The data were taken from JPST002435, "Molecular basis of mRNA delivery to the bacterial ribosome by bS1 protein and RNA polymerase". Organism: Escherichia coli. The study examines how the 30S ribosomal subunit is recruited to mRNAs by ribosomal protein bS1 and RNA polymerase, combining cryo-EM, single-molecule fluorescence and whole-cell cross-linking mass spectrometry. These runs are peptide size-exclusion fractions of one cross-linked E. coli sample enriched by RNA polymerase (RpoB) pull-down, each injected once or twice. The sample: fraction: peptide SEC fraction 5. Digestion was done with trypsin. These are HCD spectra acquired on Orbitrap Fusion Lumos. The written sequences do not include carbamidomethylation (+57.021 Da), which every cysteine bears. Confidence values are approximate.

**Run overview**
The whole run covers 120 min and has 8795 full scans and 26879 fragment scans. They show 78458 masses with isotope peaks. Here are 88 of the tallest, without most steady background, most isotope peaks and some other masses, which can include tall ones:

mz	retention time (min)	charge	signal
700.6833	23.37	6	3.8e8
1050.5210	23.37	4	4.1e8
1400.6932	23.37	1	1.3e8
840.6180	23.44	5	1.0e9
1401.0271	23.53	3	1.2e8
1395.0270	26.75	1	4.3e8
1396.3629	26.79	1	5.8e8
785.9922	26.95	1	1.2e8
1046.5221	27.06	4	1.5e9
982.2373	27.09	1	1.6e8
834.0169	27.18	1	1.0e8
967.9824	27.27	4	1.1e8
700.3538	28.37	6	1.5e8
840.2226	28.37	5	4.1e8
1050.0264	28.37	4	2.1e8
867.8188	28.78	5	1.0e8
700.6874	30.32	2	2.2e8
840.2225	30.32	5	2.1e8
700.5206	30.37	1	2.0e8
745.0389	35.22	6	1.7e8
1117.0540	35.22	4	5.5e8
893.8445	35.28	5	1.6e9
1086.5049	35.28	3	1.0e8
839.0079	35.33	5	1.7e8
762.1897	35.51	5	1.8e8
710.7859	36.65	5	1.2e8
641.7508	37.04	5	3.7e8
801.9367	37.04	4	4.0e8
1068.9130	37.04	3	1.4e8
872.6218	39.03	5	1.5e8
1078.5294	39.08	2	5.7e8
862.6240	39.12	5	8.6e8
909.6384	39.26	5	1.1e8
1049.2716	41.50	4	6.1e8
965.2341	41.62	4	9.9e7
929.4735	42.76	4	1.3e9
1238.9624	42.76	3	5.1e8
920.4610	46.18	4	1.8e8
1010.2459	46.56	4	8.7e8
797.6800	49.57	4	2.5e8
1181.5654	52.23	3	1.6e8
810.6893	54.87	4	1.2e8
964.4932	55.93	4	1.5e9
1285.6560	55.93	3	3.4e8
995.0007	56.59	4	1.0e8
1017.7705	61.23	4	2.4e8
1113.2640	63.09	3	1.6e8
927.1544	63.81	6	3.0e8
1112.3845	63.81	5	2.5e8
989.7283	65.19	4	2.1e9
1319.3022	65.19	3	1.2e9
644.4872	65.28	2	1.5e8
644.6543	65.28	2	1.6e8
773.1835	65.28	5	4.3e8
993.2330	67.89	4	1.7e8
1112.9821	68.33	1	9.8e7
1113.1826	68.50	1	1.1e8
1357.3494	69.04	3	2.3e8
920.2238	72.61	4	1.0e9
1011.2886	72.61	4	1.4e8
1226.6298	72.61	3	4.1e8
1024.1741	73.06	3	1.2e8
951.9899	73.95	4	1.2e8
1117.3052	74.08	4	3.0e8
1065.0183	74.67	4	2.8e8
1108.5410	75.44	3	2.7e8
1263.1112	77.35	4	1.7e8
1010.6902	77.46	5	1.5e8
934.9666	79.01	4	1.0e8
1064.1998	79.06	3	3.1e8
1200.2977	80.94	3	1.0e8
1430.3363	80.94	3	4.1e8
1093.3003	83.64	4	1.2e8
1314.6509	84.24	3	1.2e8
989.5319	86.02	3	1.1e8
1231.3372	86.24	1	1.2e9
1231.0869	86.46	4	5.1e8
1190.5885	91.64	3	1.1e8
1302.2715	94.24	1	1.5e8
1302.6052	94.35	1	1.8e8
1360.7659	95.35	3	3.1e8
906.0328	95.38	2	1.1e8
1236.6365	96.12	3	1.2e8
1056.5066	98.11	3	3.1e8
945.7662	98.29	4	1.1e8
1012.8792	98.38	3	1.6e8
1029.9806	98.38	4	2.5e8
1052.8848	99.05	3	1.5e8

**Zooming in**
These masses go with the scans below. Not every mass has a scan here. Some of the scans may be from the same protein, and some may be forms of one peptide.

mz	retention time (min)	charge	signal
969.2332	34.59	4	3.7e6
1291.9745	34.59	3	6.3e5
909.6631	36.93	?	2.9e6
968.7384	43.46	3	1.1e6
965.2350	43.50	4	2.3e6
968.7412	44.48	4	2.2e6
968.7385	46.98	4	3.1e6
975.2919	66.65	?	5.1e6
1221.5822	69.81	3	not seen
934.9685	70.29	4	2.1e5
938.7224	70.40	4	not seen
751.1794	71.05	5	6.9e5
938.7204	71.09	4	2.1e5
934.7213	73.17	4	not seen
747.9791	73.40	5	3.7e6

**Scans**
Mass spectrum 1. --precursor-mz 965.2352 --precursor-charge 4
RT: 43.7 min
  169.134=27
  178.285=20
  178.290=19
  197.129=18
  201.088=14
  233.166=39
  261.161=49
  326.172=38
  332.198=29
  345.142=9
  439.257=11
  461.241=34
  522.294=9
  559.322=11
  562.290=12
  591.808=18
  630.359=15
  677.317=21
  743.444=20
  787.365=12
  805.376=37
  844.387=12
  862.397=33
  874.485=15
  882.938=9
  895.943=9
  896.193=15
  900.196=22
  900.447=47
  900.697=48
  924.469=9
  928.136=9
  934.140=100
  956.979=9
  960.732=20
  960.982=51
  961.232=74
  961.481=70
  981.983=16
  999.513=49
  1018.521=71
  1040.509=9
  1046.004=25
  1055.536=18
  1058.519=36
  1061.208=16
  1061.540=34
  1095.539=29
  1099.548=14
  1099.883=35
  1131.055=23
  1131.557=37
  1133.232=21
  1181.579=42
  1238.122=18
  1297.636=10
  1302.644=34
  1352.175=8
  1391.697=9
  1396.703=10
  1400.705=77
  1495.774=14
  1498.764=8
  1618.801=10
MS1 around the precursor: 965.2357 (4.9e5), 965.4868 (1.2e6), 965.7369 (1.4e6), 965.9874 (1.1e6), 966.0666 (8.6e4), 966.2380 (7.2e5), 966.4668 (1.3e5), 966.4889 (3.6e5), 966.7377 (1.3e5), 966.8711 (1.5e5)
Ranked matches:
1. FLAETDQGPVPVEITAVEDDHVVVDGNHMLAGQNLK (0.99)
Protein: FKBP-type peptidyl-prolyl cis-trans isomerase SlyD (slyD, P0A9L1)
Marked peaks: int PV-CO at 169.134, int PV at 197.129, int AE at 201.088, a(2)+ at 233.166, b(2)+ at 261.161, int PVE at 326.172, b(3)+ at 332.198, int TDQ at 345.142, int PVEI at 439.257, b(4)+ at 461.241, int PVPVE at 522.294, y(5)+ at 559.322, b(5)+ at 562.290, y(11)++ at 591.808, y(6)+ at 630.359, b(6)+ at 677.317, y(7)+ at 743.444, b(7)-H2O+ at 787.365, b(7)+ at 805.376, b(8)-H2O+ at 844.387, b(8)+ at 862.397, y(8)+ at 874.485, y(34)++++ at 900.196, y(34)++++ M+1 at 900.447, y(34)++++ M+2 at 900.697, y(26)+++ at 934.140, precursor-H2O++++ at 960.732, precursor-NH3++++ at 960.982, precursor-NH3++++ M+1 at 961.232, precursor-NH3++++ M+2 at 961.481, y(28)+++ at 999.513, y(29)+++ at 1018.521, b(10)-H2O+ at 1040.509, y(19)++ at 1046.004, b(10)+ at 1058.519, y(30)+++ at 1061.208, y(30)+++ M+1 at 1061.540, y(20)++ at 1095.539, y(31)+++ at 1099.548, y(31)+++ M+1 at 1099.883, y(21)++ at 1131.055, y(21)++ M+1 at 1131.557, y(32)+++ at 1133.232, y(22)++ at 1181.579, y(23)++ at 1238.122, y(12)+ at 1297.636, y(24)++ at 1302.644, y(25)++ at 1352.175, y(26)-H2O++ at 1391.697, y(13)+ at 1396.703, y(26)++ at 1400.705, y(14)+ at 1495.774, y(28)++ at 1498.764

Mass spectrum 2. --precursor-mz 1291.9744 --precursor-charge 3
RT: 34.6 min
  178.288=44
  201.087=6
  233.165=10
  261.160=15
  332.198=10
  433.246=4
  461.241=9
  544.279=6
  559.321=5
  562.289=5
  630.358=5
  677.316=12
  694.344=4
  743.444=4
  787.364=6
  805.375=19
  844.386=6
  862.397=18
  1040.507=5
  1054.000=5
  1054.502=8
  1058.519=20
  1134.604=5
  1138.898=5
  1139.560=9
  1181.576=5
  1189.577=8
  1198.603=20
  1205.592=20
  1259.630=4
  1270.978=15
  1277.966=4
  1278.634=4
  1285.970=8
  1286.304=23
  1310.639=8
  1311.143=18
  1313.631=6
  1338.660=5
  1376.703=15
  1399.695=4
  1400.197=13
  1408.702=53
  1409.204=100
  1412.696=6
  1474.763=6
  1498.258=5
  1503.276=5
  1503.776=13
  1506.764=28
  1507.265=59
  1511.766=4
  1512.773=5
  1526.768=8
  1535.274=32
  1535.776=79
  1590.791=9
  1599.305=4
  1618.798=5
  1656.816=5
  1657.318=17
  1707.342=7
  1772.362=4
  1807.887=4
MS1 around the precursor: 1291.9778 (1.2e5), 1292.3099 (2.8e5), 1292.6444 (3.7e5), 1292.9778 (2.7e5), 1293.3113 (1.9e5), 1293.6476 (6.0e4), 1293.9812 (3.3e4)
Against scan 1, this peptide measures about 15.99 Da heavier. The peaks in common include scan 1's b(5)+, b(6)+, b(7)+, b(8)+, b(10)+, y(5)+, y(6)+ and y(7)+. Moved by the same mass, divided by the ion's charge: scan 1's y(12)+ to 1313.631, y(13)+ to 1412.696, y(14)+ to 1511.766, y(19)++ to 1054.000, y(22)++ to 1189.577.
Ranked matches:
1. FLAETDQGPVPVEITAVEDDHVVVDGNHM[Oxidation]LAGQNLK (0.99)
Protein: FKBP-type peptidyl-prolyl cis-trans isomerase SlyD (slyD, P0A9L1)
Marked peaks: int AE at 201.087, a(2)+ at 233.165, b(2)+ at 261.160, b(3)+ at 332.198, a(4)+ at 433.246, b(4)+ at 461.241, b(5)-H2O+ at 544.279, y(5)+ at 559.321, b(5)+ at 562.289, y(6)+ at 630.358, b(6)+ at 677.316, y(7)+ at 743.444, b(7)-H2O+ at 787.364, b(7)+ at 805.375, b(8)-H2O+ at 844.386, b(8)+ at 862.397, b(10)-H2O+ at 1040.507, y(19)++ at 1054.000, y(19)++ M+1 at 1054.502, b(10)+ at 1058.519, y(11)-CH4SO+ at 1134.604, y(11)-NH3+ at 1181.576, y(22)++ at 1189.577, y(11)+ at 1198.603, y(24)-CH4SO++ at 1278.634, precursor-H2O+++ at 1285.970, precursor-NH3+++ at 1286.304, y(24)++ at 1310.639, y(24)++ M+1 at 1311.143, y(12)+ at 1313.631, b(25)++ at 1338.660, y(26)-CH4SO++ at 1376.703, y(26)-H2O++ at 1399.695, y(26)-NH3++ at 1400.197, y(26)++ at 1408.702, y(26)++ M+1 at 1409.204, y(13)+ at 1412.696, y(28)-CH4SO++ at 1474.763, y(28)-NH3++ at 1498.258, y(29)-CH4SO++ at 1503.276, y(29)-CH4SO++ M+1 at 1503.776, y(28)++ at 1506.764, y(28)++ M+1 at 1507.265, y(14)+ at 1511.766, y(14)+ M+1 at 1512.773, y(29)-NH3++ at 1526.768, y(29)++ at 1535.274, y(29)++ M+1 at 1535.776, y(30)-NH3++ at 1590.791, y(30)++ at 1599.305, y(31)++ at 1656.816, y(31)++ M+1 at 1657.318, y(32)++ at 1707.342

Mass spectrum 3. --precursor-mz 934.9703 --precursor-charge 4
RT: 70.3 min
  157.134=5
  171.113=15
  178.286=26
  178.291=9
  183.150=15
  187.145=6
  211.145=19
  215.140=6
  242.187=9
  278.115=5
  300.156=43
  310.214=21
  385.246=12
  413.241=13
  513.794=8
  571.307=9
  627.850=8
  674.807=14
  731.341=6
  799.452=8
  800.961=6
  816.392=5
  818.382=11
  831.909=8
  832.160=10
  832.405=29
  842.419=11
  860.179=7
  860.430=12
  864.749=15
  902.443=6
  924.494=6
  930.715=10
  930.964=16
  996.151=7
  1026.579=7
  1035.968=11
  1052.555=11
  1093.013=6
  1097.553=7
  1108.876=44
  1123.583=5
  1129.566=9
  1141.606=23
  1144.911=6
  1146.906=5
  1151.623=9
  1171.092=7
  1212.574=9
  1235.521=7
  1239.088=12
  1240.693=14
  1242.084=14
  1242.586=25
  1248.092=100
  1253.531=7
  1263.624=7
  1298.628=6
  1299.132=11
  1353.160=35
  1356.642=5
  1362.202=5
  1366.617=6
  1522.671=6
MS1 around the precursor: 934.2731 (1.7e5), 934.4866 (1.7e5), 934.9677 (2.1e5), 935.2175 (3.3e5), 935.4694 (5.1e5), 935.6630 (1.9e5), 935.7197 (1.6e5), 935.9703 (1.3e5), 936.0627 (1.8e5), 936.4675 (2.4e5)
Ranked matches:
1. VAEIPELHAVSEFIHFACTSEDIN[Deamidated]NLSHALMLK (0.60)
2. other (0.40)
Protein: Adenylosuccinate lyase (purB, P0AB89), if the peptide is right
Marked peaks: b(2)+ at 171.113, y(2)-H2O+ at 242.187, b(3)+ at 300.156, a(4)+ at 385.246, b(4)+ at 413.241, y(9)++ at 513.794, y(10)++ at 571.307, y(11)++ at 627.850, y(7)+ at 799.452, y(30)++++ at 860.179, y(30)++++ M+1 at 860.430, precursor-NH3++++ at 930.715, precursor-NH3++++ M+1 at 930.964, y(9)+ at 1026.579, y(19)-NH3++ at 1093.013, y(29)+++ at 1108.876, y(10)+ at 1141.606, b(22)++ at 1242.084, b(22)++ M+1 at 1242.586, b(23)++ at 1298.628, b(23)++ M+1 at 1299.132

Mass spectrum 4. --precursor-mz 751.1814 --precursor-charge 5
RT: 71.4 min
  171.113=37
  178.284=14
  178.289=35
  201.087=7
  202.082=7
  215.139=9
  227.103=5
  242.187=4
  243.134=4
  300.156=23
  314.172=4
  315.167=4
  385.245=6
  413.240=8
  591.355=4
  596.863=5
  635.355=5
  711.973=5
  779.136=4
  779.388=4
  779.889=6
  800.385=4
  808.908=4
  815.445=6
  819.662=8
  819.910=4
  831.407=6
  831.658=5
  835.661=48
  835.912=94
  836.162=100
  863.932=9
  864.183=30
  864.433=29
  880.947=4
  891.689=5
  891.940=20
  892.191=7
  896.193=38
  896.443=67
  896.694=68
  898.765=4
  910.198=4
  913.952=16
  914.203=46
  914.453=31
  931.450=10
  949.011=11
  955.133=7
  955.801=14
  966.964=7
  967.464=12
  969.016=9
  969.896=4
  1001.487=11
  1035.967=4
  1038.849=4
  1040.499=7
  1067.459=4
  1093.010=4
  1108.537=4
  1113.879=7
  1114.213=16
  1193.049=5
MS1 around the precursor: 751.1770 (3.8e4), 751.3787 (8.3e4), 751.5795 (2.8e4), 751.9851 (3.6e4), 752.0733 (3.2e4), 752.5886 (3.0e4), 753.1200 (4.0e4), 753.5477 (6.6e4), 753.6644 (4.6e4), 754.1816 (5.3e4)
Ranked matches:
1. VAEIPELHAVSEFIHFACTSEDINNLSHALM[Oxidation]LK (0.90)
Protein: Adenylosuccinate lyase (purB, P0AB89)
Marked peaks: b(2)+ at 171.113, y(2)-H2O+ at 242.187, b(3)+ at 300.156, a(4)+ at 385.245, b(4)+ at 413.240, y(5)+ at 591.355, y(11)++ at 635.355, y(7)+ at 815.445, y(16)++ at 931.450, y(25)+++ at 955.133, y(17)++ at 966.964, y(17)++ M+1 at 967.464, y(18)++ at 1040.499, y(29)+++ at 1113.879, y(29)+++ M+1 at 1114.213

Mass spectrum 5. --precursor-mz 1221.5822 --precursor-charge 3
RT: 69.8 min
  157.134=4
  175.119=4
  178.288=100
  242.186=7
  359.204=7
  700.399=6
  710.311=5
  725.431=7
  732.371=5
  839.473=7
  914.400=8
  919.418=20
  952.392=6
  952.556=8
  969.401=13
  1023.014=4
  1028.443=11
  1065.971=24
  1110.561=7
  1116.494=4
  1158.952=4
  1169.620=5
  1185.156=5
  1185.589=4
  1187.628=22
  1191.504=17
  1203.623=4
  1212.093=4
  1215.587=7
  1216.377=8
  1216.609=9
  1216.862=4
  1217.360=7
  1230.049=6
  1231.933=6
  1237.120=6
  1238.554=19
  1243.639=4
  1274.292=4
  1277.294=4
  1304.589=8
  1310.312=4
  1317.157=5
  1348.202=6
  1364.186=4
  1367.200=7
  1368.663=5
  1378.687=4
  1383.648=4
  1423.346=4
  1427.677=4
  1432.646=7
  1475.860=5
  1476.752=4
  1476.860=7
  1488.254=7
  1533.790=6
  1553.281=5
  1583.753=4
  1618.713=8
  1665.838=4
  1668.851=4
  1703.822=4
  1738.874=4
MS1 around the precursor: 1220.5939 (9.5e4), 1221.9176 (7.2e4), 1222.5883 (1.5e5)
Ranked matches:
1. EKVVAIFAEAEPFTPSDNVDAQLYNGFFSDADR (0.90)
Protein: Exodeoxyribonuclease I (sbcB, P04995)
Marked peaks: y(1)+ at 175.119, y(6)+ at 710.311, y(8)+ at 914.400, b(19)++ at 1023.014, y(9)+ at 1028.443, y(19)++ at 1065.971, y(20)++ at 1116.494, b(11)-H2O+ at 1169.620, b(11)+ at 1187.628, y(10)+ at 1191.504, precursor-H2O+++ at 1215.587, y(22)-NH3++ at 1230.049, y(22)++ at 1238.554, y(11)+ at 1304.589, y(12)+ at 1432.646, y(14)+ at 1618.713

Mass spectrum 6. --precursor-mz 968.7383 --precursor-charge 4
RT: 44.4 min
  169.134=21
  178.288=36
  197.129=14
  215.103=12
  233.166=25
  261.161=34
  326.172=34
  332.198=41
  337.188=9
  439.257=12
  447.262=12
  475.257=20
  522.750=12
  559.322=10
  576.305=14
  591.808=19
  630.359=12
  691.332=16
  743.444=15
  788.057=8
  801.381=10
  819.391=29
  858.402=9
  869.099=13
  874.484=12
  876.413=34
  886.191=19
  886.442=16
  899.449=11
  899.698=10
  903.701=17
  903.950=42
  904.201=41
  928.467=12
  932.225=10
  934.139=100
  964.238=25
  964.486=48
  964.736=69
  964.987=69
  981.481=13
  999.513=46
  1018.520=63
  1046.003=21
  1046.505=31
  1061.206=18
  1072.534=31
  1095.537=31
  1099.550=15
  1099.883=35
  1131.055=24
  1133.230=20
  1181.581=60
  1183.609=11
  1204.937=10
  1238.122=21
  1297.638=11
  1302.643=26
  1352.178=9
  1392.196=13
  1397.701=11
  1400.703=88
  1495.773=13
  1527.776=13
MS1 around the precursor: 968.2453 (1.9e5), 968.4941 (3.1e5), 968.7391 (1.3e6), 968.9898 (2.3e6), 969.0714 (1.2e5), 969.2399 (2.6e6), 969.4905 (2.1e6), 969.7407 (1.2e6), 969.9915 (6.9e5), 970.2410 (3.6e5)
Compared with scan 1, this peptide measures about 14.01 Da heavier. The peaks in common include that scan's y(25)++, y(26)++, y(26)+++, y(28)+++, y(29)+++, y(30)+++, y(31)+++ and y(32)+++. Shifted by that mass: that scan's b(4)+ to 475.257, b(5)+ to 576.305, b(6)+ to 691.332, b(7)+ to 819.391, b(8)+ to 876.413.
Ranked matches:
1. FLAE[Methyl]TDQGPVPVEITAVEDDHVVVDGNHMLAGQNLK (0.90)
Protein: FKBP-type peptidyl-prolyl cis-trans isomerase SlyD (slyD, P0A9L1)
Marked peaks: int PV-CO at 169.134, int PV at 197.129, int AE[Methyl] at 215.103, a(2)+ at 233.166, b(2)+ at 261.161, int PVE at 326.172, b(3)+ at 332.198, int PVEI at 439.257, a(4)+ at 447.262, b(4)+ at 475.257, y(5)+ at 559.322, b(5)+ at 576.305, y(11)++ at 591.808, y(6)+ at 630.359, b(6)+ at 691.332, y(7)+ at 743.444, y(22)+++ at 788.057, b(7)-H2O+ at 801.381, b(7)+ at 819.391, b(8)-H2O+ at 858.402, y(8)+ at 874.484, b(8)+ at 876.413, y(34)++++ at 903.701, y(34)++++ M+1 at 903.950, y(34)++++ M+2 at 904.201, y(26)+++ at 934.139, precursor-H2O++++ at 964.238, precursor-NH3++++ at 964.486, precursor-NH3++++ M+1 at 964.736, precursor-NH3++++ M+2 at 964.987, y(18)++ at 981.481, y(28)+++ at 999.513, y(29)+++ at 1018.520, y(19)++ at 1046.003, y(19)++ M+1 at 1046.505, y(30)+++ at 1061.206, b(10)+ at 1072.534, y(20)++ at 1095.537, y(31)+++ at 1099.550, y(31)+++ M+1 at 1099.883, y(21)++ at 1131.055, y(32)+++ at 1133.230, y(22)++ at 1181.581, y(23)++ at 1238.122, y(12)+ at 1297.638, y(24)++ at 1302.643, y(25)++ at 1352.178, y(26)-NH3++ at 1392.196, b(13)+ at 1397.701, y(26)++ at 1400.703, y(14)+ at 1495.773

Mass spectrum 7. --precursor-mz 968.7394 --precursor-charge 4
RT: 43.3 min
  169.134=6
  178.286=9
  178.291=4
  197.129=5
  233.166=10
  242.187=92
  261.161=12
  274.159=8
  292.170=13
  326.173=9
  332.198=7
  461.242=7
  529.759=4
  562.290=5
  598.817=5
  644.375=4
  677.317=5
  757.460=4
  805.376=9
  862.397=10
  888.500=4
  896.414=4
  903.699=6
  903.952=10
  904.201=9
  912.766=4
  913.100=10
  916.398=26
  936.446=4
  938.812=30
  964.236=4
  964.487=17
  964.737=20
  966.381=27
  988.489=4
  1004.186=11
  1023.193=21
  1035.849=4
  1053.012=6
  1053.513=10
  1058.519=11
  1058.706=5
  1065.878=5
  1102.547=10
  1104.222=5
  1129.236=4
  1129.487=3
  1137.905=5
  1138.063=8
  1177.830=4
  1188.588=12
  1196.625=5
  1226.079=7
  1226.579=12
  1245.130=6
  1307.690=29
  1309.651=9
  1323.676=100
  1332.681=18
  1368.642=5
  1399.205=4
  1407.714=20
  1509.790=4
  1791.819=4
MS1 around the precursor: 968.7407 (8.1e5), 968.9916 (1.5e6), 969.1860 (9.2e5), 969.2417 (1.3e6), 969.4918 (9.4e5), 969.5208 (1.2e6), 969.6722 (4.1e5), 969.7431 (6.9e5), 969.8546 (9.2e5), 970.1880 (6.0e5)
Ranked matches: none found

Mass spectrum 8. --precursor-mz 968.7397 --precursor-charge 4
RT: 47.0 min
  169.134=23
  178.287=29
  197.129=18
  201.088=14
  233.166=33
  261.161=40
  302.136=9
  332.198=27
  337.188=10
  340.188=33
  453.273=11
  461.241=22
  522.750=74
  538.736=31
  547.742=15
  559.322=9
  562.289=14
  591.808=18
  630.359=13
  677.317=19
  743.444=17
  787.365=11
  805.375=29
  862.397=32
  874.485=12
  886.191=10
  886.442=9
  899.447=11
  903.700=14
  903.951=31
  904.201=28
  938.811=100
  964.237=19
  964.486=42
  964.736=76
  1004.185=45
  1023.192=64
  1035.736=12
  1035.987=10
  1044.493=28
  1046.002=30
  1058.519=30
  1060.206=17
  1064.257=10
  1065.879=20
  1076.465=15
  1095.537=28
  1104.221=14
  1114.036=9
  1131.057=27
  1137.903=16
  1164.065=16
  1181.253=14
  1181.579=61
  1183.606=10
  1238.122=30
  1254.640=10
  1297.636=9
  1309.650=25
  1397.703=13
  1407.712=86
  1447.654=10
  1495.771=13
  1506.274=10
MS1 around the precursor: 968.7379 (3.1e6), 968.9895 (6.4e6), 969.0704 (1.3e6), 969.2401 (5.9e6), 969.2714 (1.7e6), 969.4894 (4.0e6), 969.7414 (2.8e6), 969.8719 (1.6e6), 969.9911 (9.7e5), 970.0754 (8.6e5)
Same precursor as scan 6, but 3 min later. A modification may sit on another residue here, which would move the fragments between the two sites. The peaks in common include scan 6's y(12)+, y(14)+, y(19)++, y(20)++, y(21)++, y(22)++, y(23)++ and y(34)++++.
Ranked matches:
1. FLAETDQGPVPVE[Methyl]ITAVEDDHVVVDGNHMLAGQNLK (0.90)
Protein: FKBP-type peptidyl-prolyl cis-trans isomerase SlyD (slyD, P0A9L1)
Marked peaks: int PV-CO at 169.134, int PV at 197.129, int AE at 201.088, a(2)+ at 233.166, b(2)+ at 261.161, int AET at 302.136, b(3)+ at 332.198, int PVE[Methyl] at 340.188, int PVE[Methyl]I at 453.273, b(4)+ at 461.241, y(5)+ at 559.322, b(5)+ at 562.289, y(11)++ at 591.808, y(6)+ at 630.359, b(6)+ at 677.317, y(7)+ at 743.444, b(7)-H2O+ at 787.365, b(7)+ at 805.375, b(8)+ at 862.397, y(8)+ at 874.485, y(34)++++ at 903.700, y(34)++++ M+1 at 903.951, y(34)++++ M+2 at 904.201, y(26)+++ at 938.811, precursor-H2O++++ at 964.237, precursor-NH3++++ at 964.486, precursor-NH3++++ M+1 at 964.736, y(28)+++ at 1004.185, y(29)+++ at 1023.192, y(19)++ at 1046.002, b(10)+ at 1058.519, y(30)+++ at 1065.879, y(20)++ at 1095.537, y(31)+++ at 1104.221, y(21)++ at 1131.057, y(32)+++ at 1137.903, y(22)++ at 1181.579, y(23)++ at 1238.122, b(12)+ at 1254.640, y(12)+ at 1297.636, y(24)++ at 1309.650, b(13)+ at 1397.703, y(26)++ at 1407.712, y(14)+ at 1495.771

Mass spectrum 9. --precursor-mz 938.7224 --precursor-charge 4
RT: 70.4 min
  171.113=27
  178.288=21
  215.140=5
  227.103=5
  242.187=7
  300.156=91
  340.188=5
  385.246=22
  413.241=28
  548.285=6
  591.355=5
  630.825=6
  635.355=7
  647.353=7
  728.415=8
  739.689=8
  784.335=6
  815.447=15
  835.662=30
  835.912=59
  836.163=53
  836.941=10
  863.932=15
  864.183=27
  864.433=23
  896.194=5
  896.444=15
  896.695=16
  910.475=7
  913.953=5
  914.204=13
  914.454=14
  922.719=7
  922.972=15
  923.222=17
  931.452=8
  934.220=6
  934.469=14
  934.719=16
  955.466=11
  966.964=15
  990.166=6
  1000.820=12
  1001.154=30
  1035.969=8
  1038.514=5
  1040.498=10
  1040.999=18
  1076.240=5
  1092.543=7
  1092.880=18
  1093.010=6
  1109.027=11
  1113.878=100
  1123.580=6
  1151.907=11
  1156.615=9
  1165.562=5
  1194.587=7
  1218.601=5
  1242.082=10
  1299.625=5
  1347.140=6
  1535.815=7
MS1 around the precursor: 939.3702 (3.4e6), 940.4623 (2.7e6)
The same neutral mass as scan 4, at another charge. Shared peaks include that scan's b(4)+, y(5)+, y(7)+, y(11)++, y(16)++, y(17)++, y(18)++ and y(29)+++.
Ranked matches:
1. VAEIPELHAVSEFIHFACTSEDINNLSHALM[Oxidation]LK (0.99)
Protein: Adenylosuccinate lyase (purB, P0AB89)
Marked peaks: b(2)+ at 171.113, int PE at 227.103, y(2)-H2O+ at 242.187, b(3)+ at 300.156, int EIP at 340.188, a(4)+ at 385.246, b(4)+ at 413.241, int PELHA at 548.285, y(5)+ at 591.355, y(11)++ at 635.355, int PELHAV at 647.353, y(6)+ at 728.415, y(19)+++ at 739.689, y(7)+ at 815.447, b(15)++ at 836.941, y(30)++++ at 863.932, y(30)++++ M+1 at 864.183, y(30)++++ M+2 at 864.433, y(31)++++ at 896.194, y(31)++++ M+1 at 896.444, y(31)++++ M+2 at 896.695, b(16)++ at 910.475, y(32)++++ at 913.953, y(32)++++ M+1 at 914.204, y(32)++++ M+2 at 914.454, precursor-CH4SO++++ at 922.719, precursor-CH4SO++++ M+1 at 922.972, precursor-CH4SO++++ M+2 at 923.222, y(16)++ at 931.452, precursor-H2O++++ at 934.220, precursor-NH3++++ at 934.469, precursor-NH3++++ M+1 at 934.719, y(17)++ at 966.964, y(26)+++ at 1000.820, y(26)+++ M+1 at 1001.154, y(27)+++ at 1038.514, y(18)++ at 1040.498, y(18)++ M+1 at 1040.999, y(19)++ at 1109.027, y(29)+++ at 1113.878, y(10)+ at 1156.615, y(20)++ at 1165.562, y(31)+++ at 1194.587, b(22)++ at 1242.082, y(23)++ at 1347.140, b(14)+ at 1535.815

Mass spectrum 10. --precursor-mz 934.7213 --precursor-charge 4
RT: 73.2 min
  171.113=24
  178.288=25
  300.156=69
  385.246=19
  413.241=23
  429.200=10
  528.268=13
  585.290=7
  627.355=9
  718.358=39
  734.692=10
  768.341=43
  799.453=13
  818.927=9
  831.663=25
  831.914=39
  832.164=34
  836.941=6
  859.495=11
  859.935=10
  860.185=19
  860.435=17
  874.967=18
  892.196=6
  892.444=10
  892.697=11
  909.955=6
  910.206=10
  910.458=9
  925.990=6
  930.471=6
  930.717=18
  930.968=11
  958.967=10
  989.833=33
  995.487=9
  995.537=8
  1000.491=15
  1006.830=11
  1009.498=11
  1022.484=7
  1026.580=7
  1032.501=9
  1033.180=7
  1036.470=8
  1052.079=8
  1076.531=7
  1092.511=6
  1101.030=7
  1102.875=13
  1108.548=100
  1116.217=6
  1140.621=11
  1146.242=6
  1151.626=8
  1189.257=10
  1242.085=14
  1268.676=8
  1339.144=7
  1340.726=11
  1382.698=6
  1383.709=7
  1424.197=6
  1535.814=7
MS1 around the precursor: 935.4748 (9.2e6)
Relative to scan 9, the neutral mass is about 16.00 Da lighter. Shared peaks include scan 9's b(2)+, b(3)+, b(4)+, b(14)+, b(15)++ and b(22)++. Moved by the same mass, divided by the ion's charge: that scan's y(7)+ to 799.453, y(10)+ to 1140.621, y(11)++ to 627.355, y(17)++ to 958.967, y(18)++ to 1032.501.
Ranked matches:
1. VAEIPELHAVSEFIHFACTSEDINNLSHALMLK (0.90)
Protein: Adenylosuccinate lyase (purB, P0AB89)
Marked peaks: b(2)+ at 171.113, b(3)+ at 300.156, a(4)+ at 385.246, b(4)+ at 413.241, y(11)++ at 627.355, y(7)+ at 799.453, b(15)++ at 836.941, y(30)++++ at 859.935, y(30)++++ M+1 at 860.185, y(30)++++ M+2 at 860.435, y(31)++++ at 892.196, y(31)++++ M+1 at 892.444, y(31)++++ M+2 at 892.697, y(32)++++ at 909.955, y(32)++++ M+1 at 910.206, y(32)++++ M+2 at 910.458, precursor-NH3++++ at 930.471, precursor-NH3++++ M+1 at 930.717, precursor-NH3++++ M+2 at 930.968, y(17)++ at 958.967, y(26)+++ at 995.487, y(9)+ at 1026.580, y(18)++ at 1032.501, y(27)+++ at 1033.180, b(19)++ at 1076.531, y(19)-NH3++ at 1092.511, y(19)++ at 1101.030, y(29)+++ at 1108.548, y(10)+ at 1140.621, y(30)+++ at 1146.242, y(31)+++ at 1189.257, b(22)++ at 1242.085, y(23)++ at 1339.144, y(25)++ at 1424.197, b(14)+ at 1535.814

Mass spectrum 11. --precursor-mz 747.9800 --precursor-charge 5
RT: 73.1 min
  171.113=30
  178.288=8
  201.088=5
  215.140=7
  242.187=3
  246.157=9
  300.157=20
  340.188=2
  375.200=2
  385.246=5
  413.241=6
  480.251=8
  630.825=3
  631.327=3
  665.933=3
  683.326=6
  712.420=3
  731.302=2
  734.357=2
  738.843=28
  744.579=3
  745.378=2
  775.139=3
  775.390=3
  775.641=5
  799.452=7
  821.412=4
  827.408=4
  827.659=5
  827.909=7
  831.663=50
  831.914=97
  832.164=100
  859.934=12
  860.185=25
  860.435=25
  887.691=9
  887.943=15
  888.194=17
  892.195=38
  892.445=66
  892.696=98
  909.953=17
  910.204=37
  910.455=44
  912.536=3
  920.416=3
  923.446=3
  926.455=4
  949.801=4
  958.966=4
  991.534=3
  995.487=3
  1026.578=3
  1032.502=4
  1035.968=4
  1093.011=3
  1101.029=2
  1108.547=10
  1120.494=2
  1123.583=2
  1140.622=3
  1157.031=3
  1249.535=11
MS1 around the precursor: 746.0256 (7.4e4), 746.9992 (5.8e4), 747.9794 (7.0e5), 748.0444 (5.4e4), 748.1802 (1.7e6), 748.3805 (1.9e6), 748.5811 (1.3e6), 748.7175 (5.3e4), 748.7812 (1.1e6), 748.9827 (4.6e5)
The same neutral mass as scan 10, at another charge and at about the same time. Shared peaks include that scan's y(7)+, y(9)+, y(10)+, y(17)++, y(18)++, y(19)++, y(26)+++ and y(29)+++.
Ranked matches:
1. VAEIPELHAVSEFIHFACTSEDINNLSHALMLK (0.90)
Protein: Adenylosuccinate lyase (purB, P0AB89)
Marked peaks: b(2)+ at 171.113, y(2)-H2O+ at 242.187, b(3)+ at 300.157, a(4)+ at 385.246, b(4)+ at 413.241, y(6)+ at 712.420, y(19)+++ at 734.357, precursor-NH3^5 at 744.579, y(7)+ at 799.452, y(8)+ at 912.536, y(16)++ at 923.446, y(25)+++ at 949.801, y(17)++ at 958.966, y(26)+++ at 995.487, y(9)+ at 1026.578, y(18)++ at 1032.502, y(19)++ at 1101.029, y(29)+++ at 1108.547, y(10)+ at 1140.622

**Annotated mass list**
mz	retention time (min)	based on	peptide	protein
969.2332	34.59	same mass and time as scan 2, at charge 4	FLAETDQGPVPVEITAVEDDHVVVDGNHM[Oxidation]LAGQNLK	slyD
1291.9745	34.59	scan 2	FLAETDQGPVPVEITAVEDDHVVVDGNHM[Oxidation]LAGQNLK	slyD
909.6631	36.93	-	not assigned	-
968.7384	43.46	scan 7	not assigned	-
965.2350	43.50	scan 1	FLAETDQGPVPVEITAVEDDHVVVDGNHMLAGQNLK	slyD
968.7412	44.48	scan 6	FLAE[Methyl]TDQGPVPVEITAVEDDHVVVDGNHMLAGQNLK	slyD
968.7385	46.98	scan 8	FLAETDQGPVPVE[Methyl]ITAVEDDHVVVDGNHMLAGQNLK	slyD
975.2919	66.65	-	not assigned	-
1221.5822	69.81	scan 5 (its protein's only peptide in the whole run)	EKVVAIFAEAEPFTPSDNVDAQLYNGFFSDADR	sbcB (rests on one peptide)
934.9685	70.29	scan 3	VAEIPELHAVSEFIHFACTSEDIN[Deamidated]NLSHALMLK (uncertain)	purB, if the peptide is right
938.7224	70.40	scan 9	VAEIPELHAVSEFIHFACTSEDINNLSHALM[Oxidation]LK	purB
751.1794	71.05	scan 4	VAEIPELHAVSEFIHFACTSEDINNLSHALM[Oxidation]LK	purB
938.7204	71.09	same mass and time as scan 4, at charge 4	VAEIPELHAVSEFIHFACTSEDINNLSHALM[Oxidation]LK	purB
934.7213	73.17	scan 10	VAEIPELHAVSEFIHFACTSEDINNLSHALMLK	purB
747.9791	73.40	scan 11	VAEIPELHAVSEFIHFACTSEDINNLSHALMLK	purB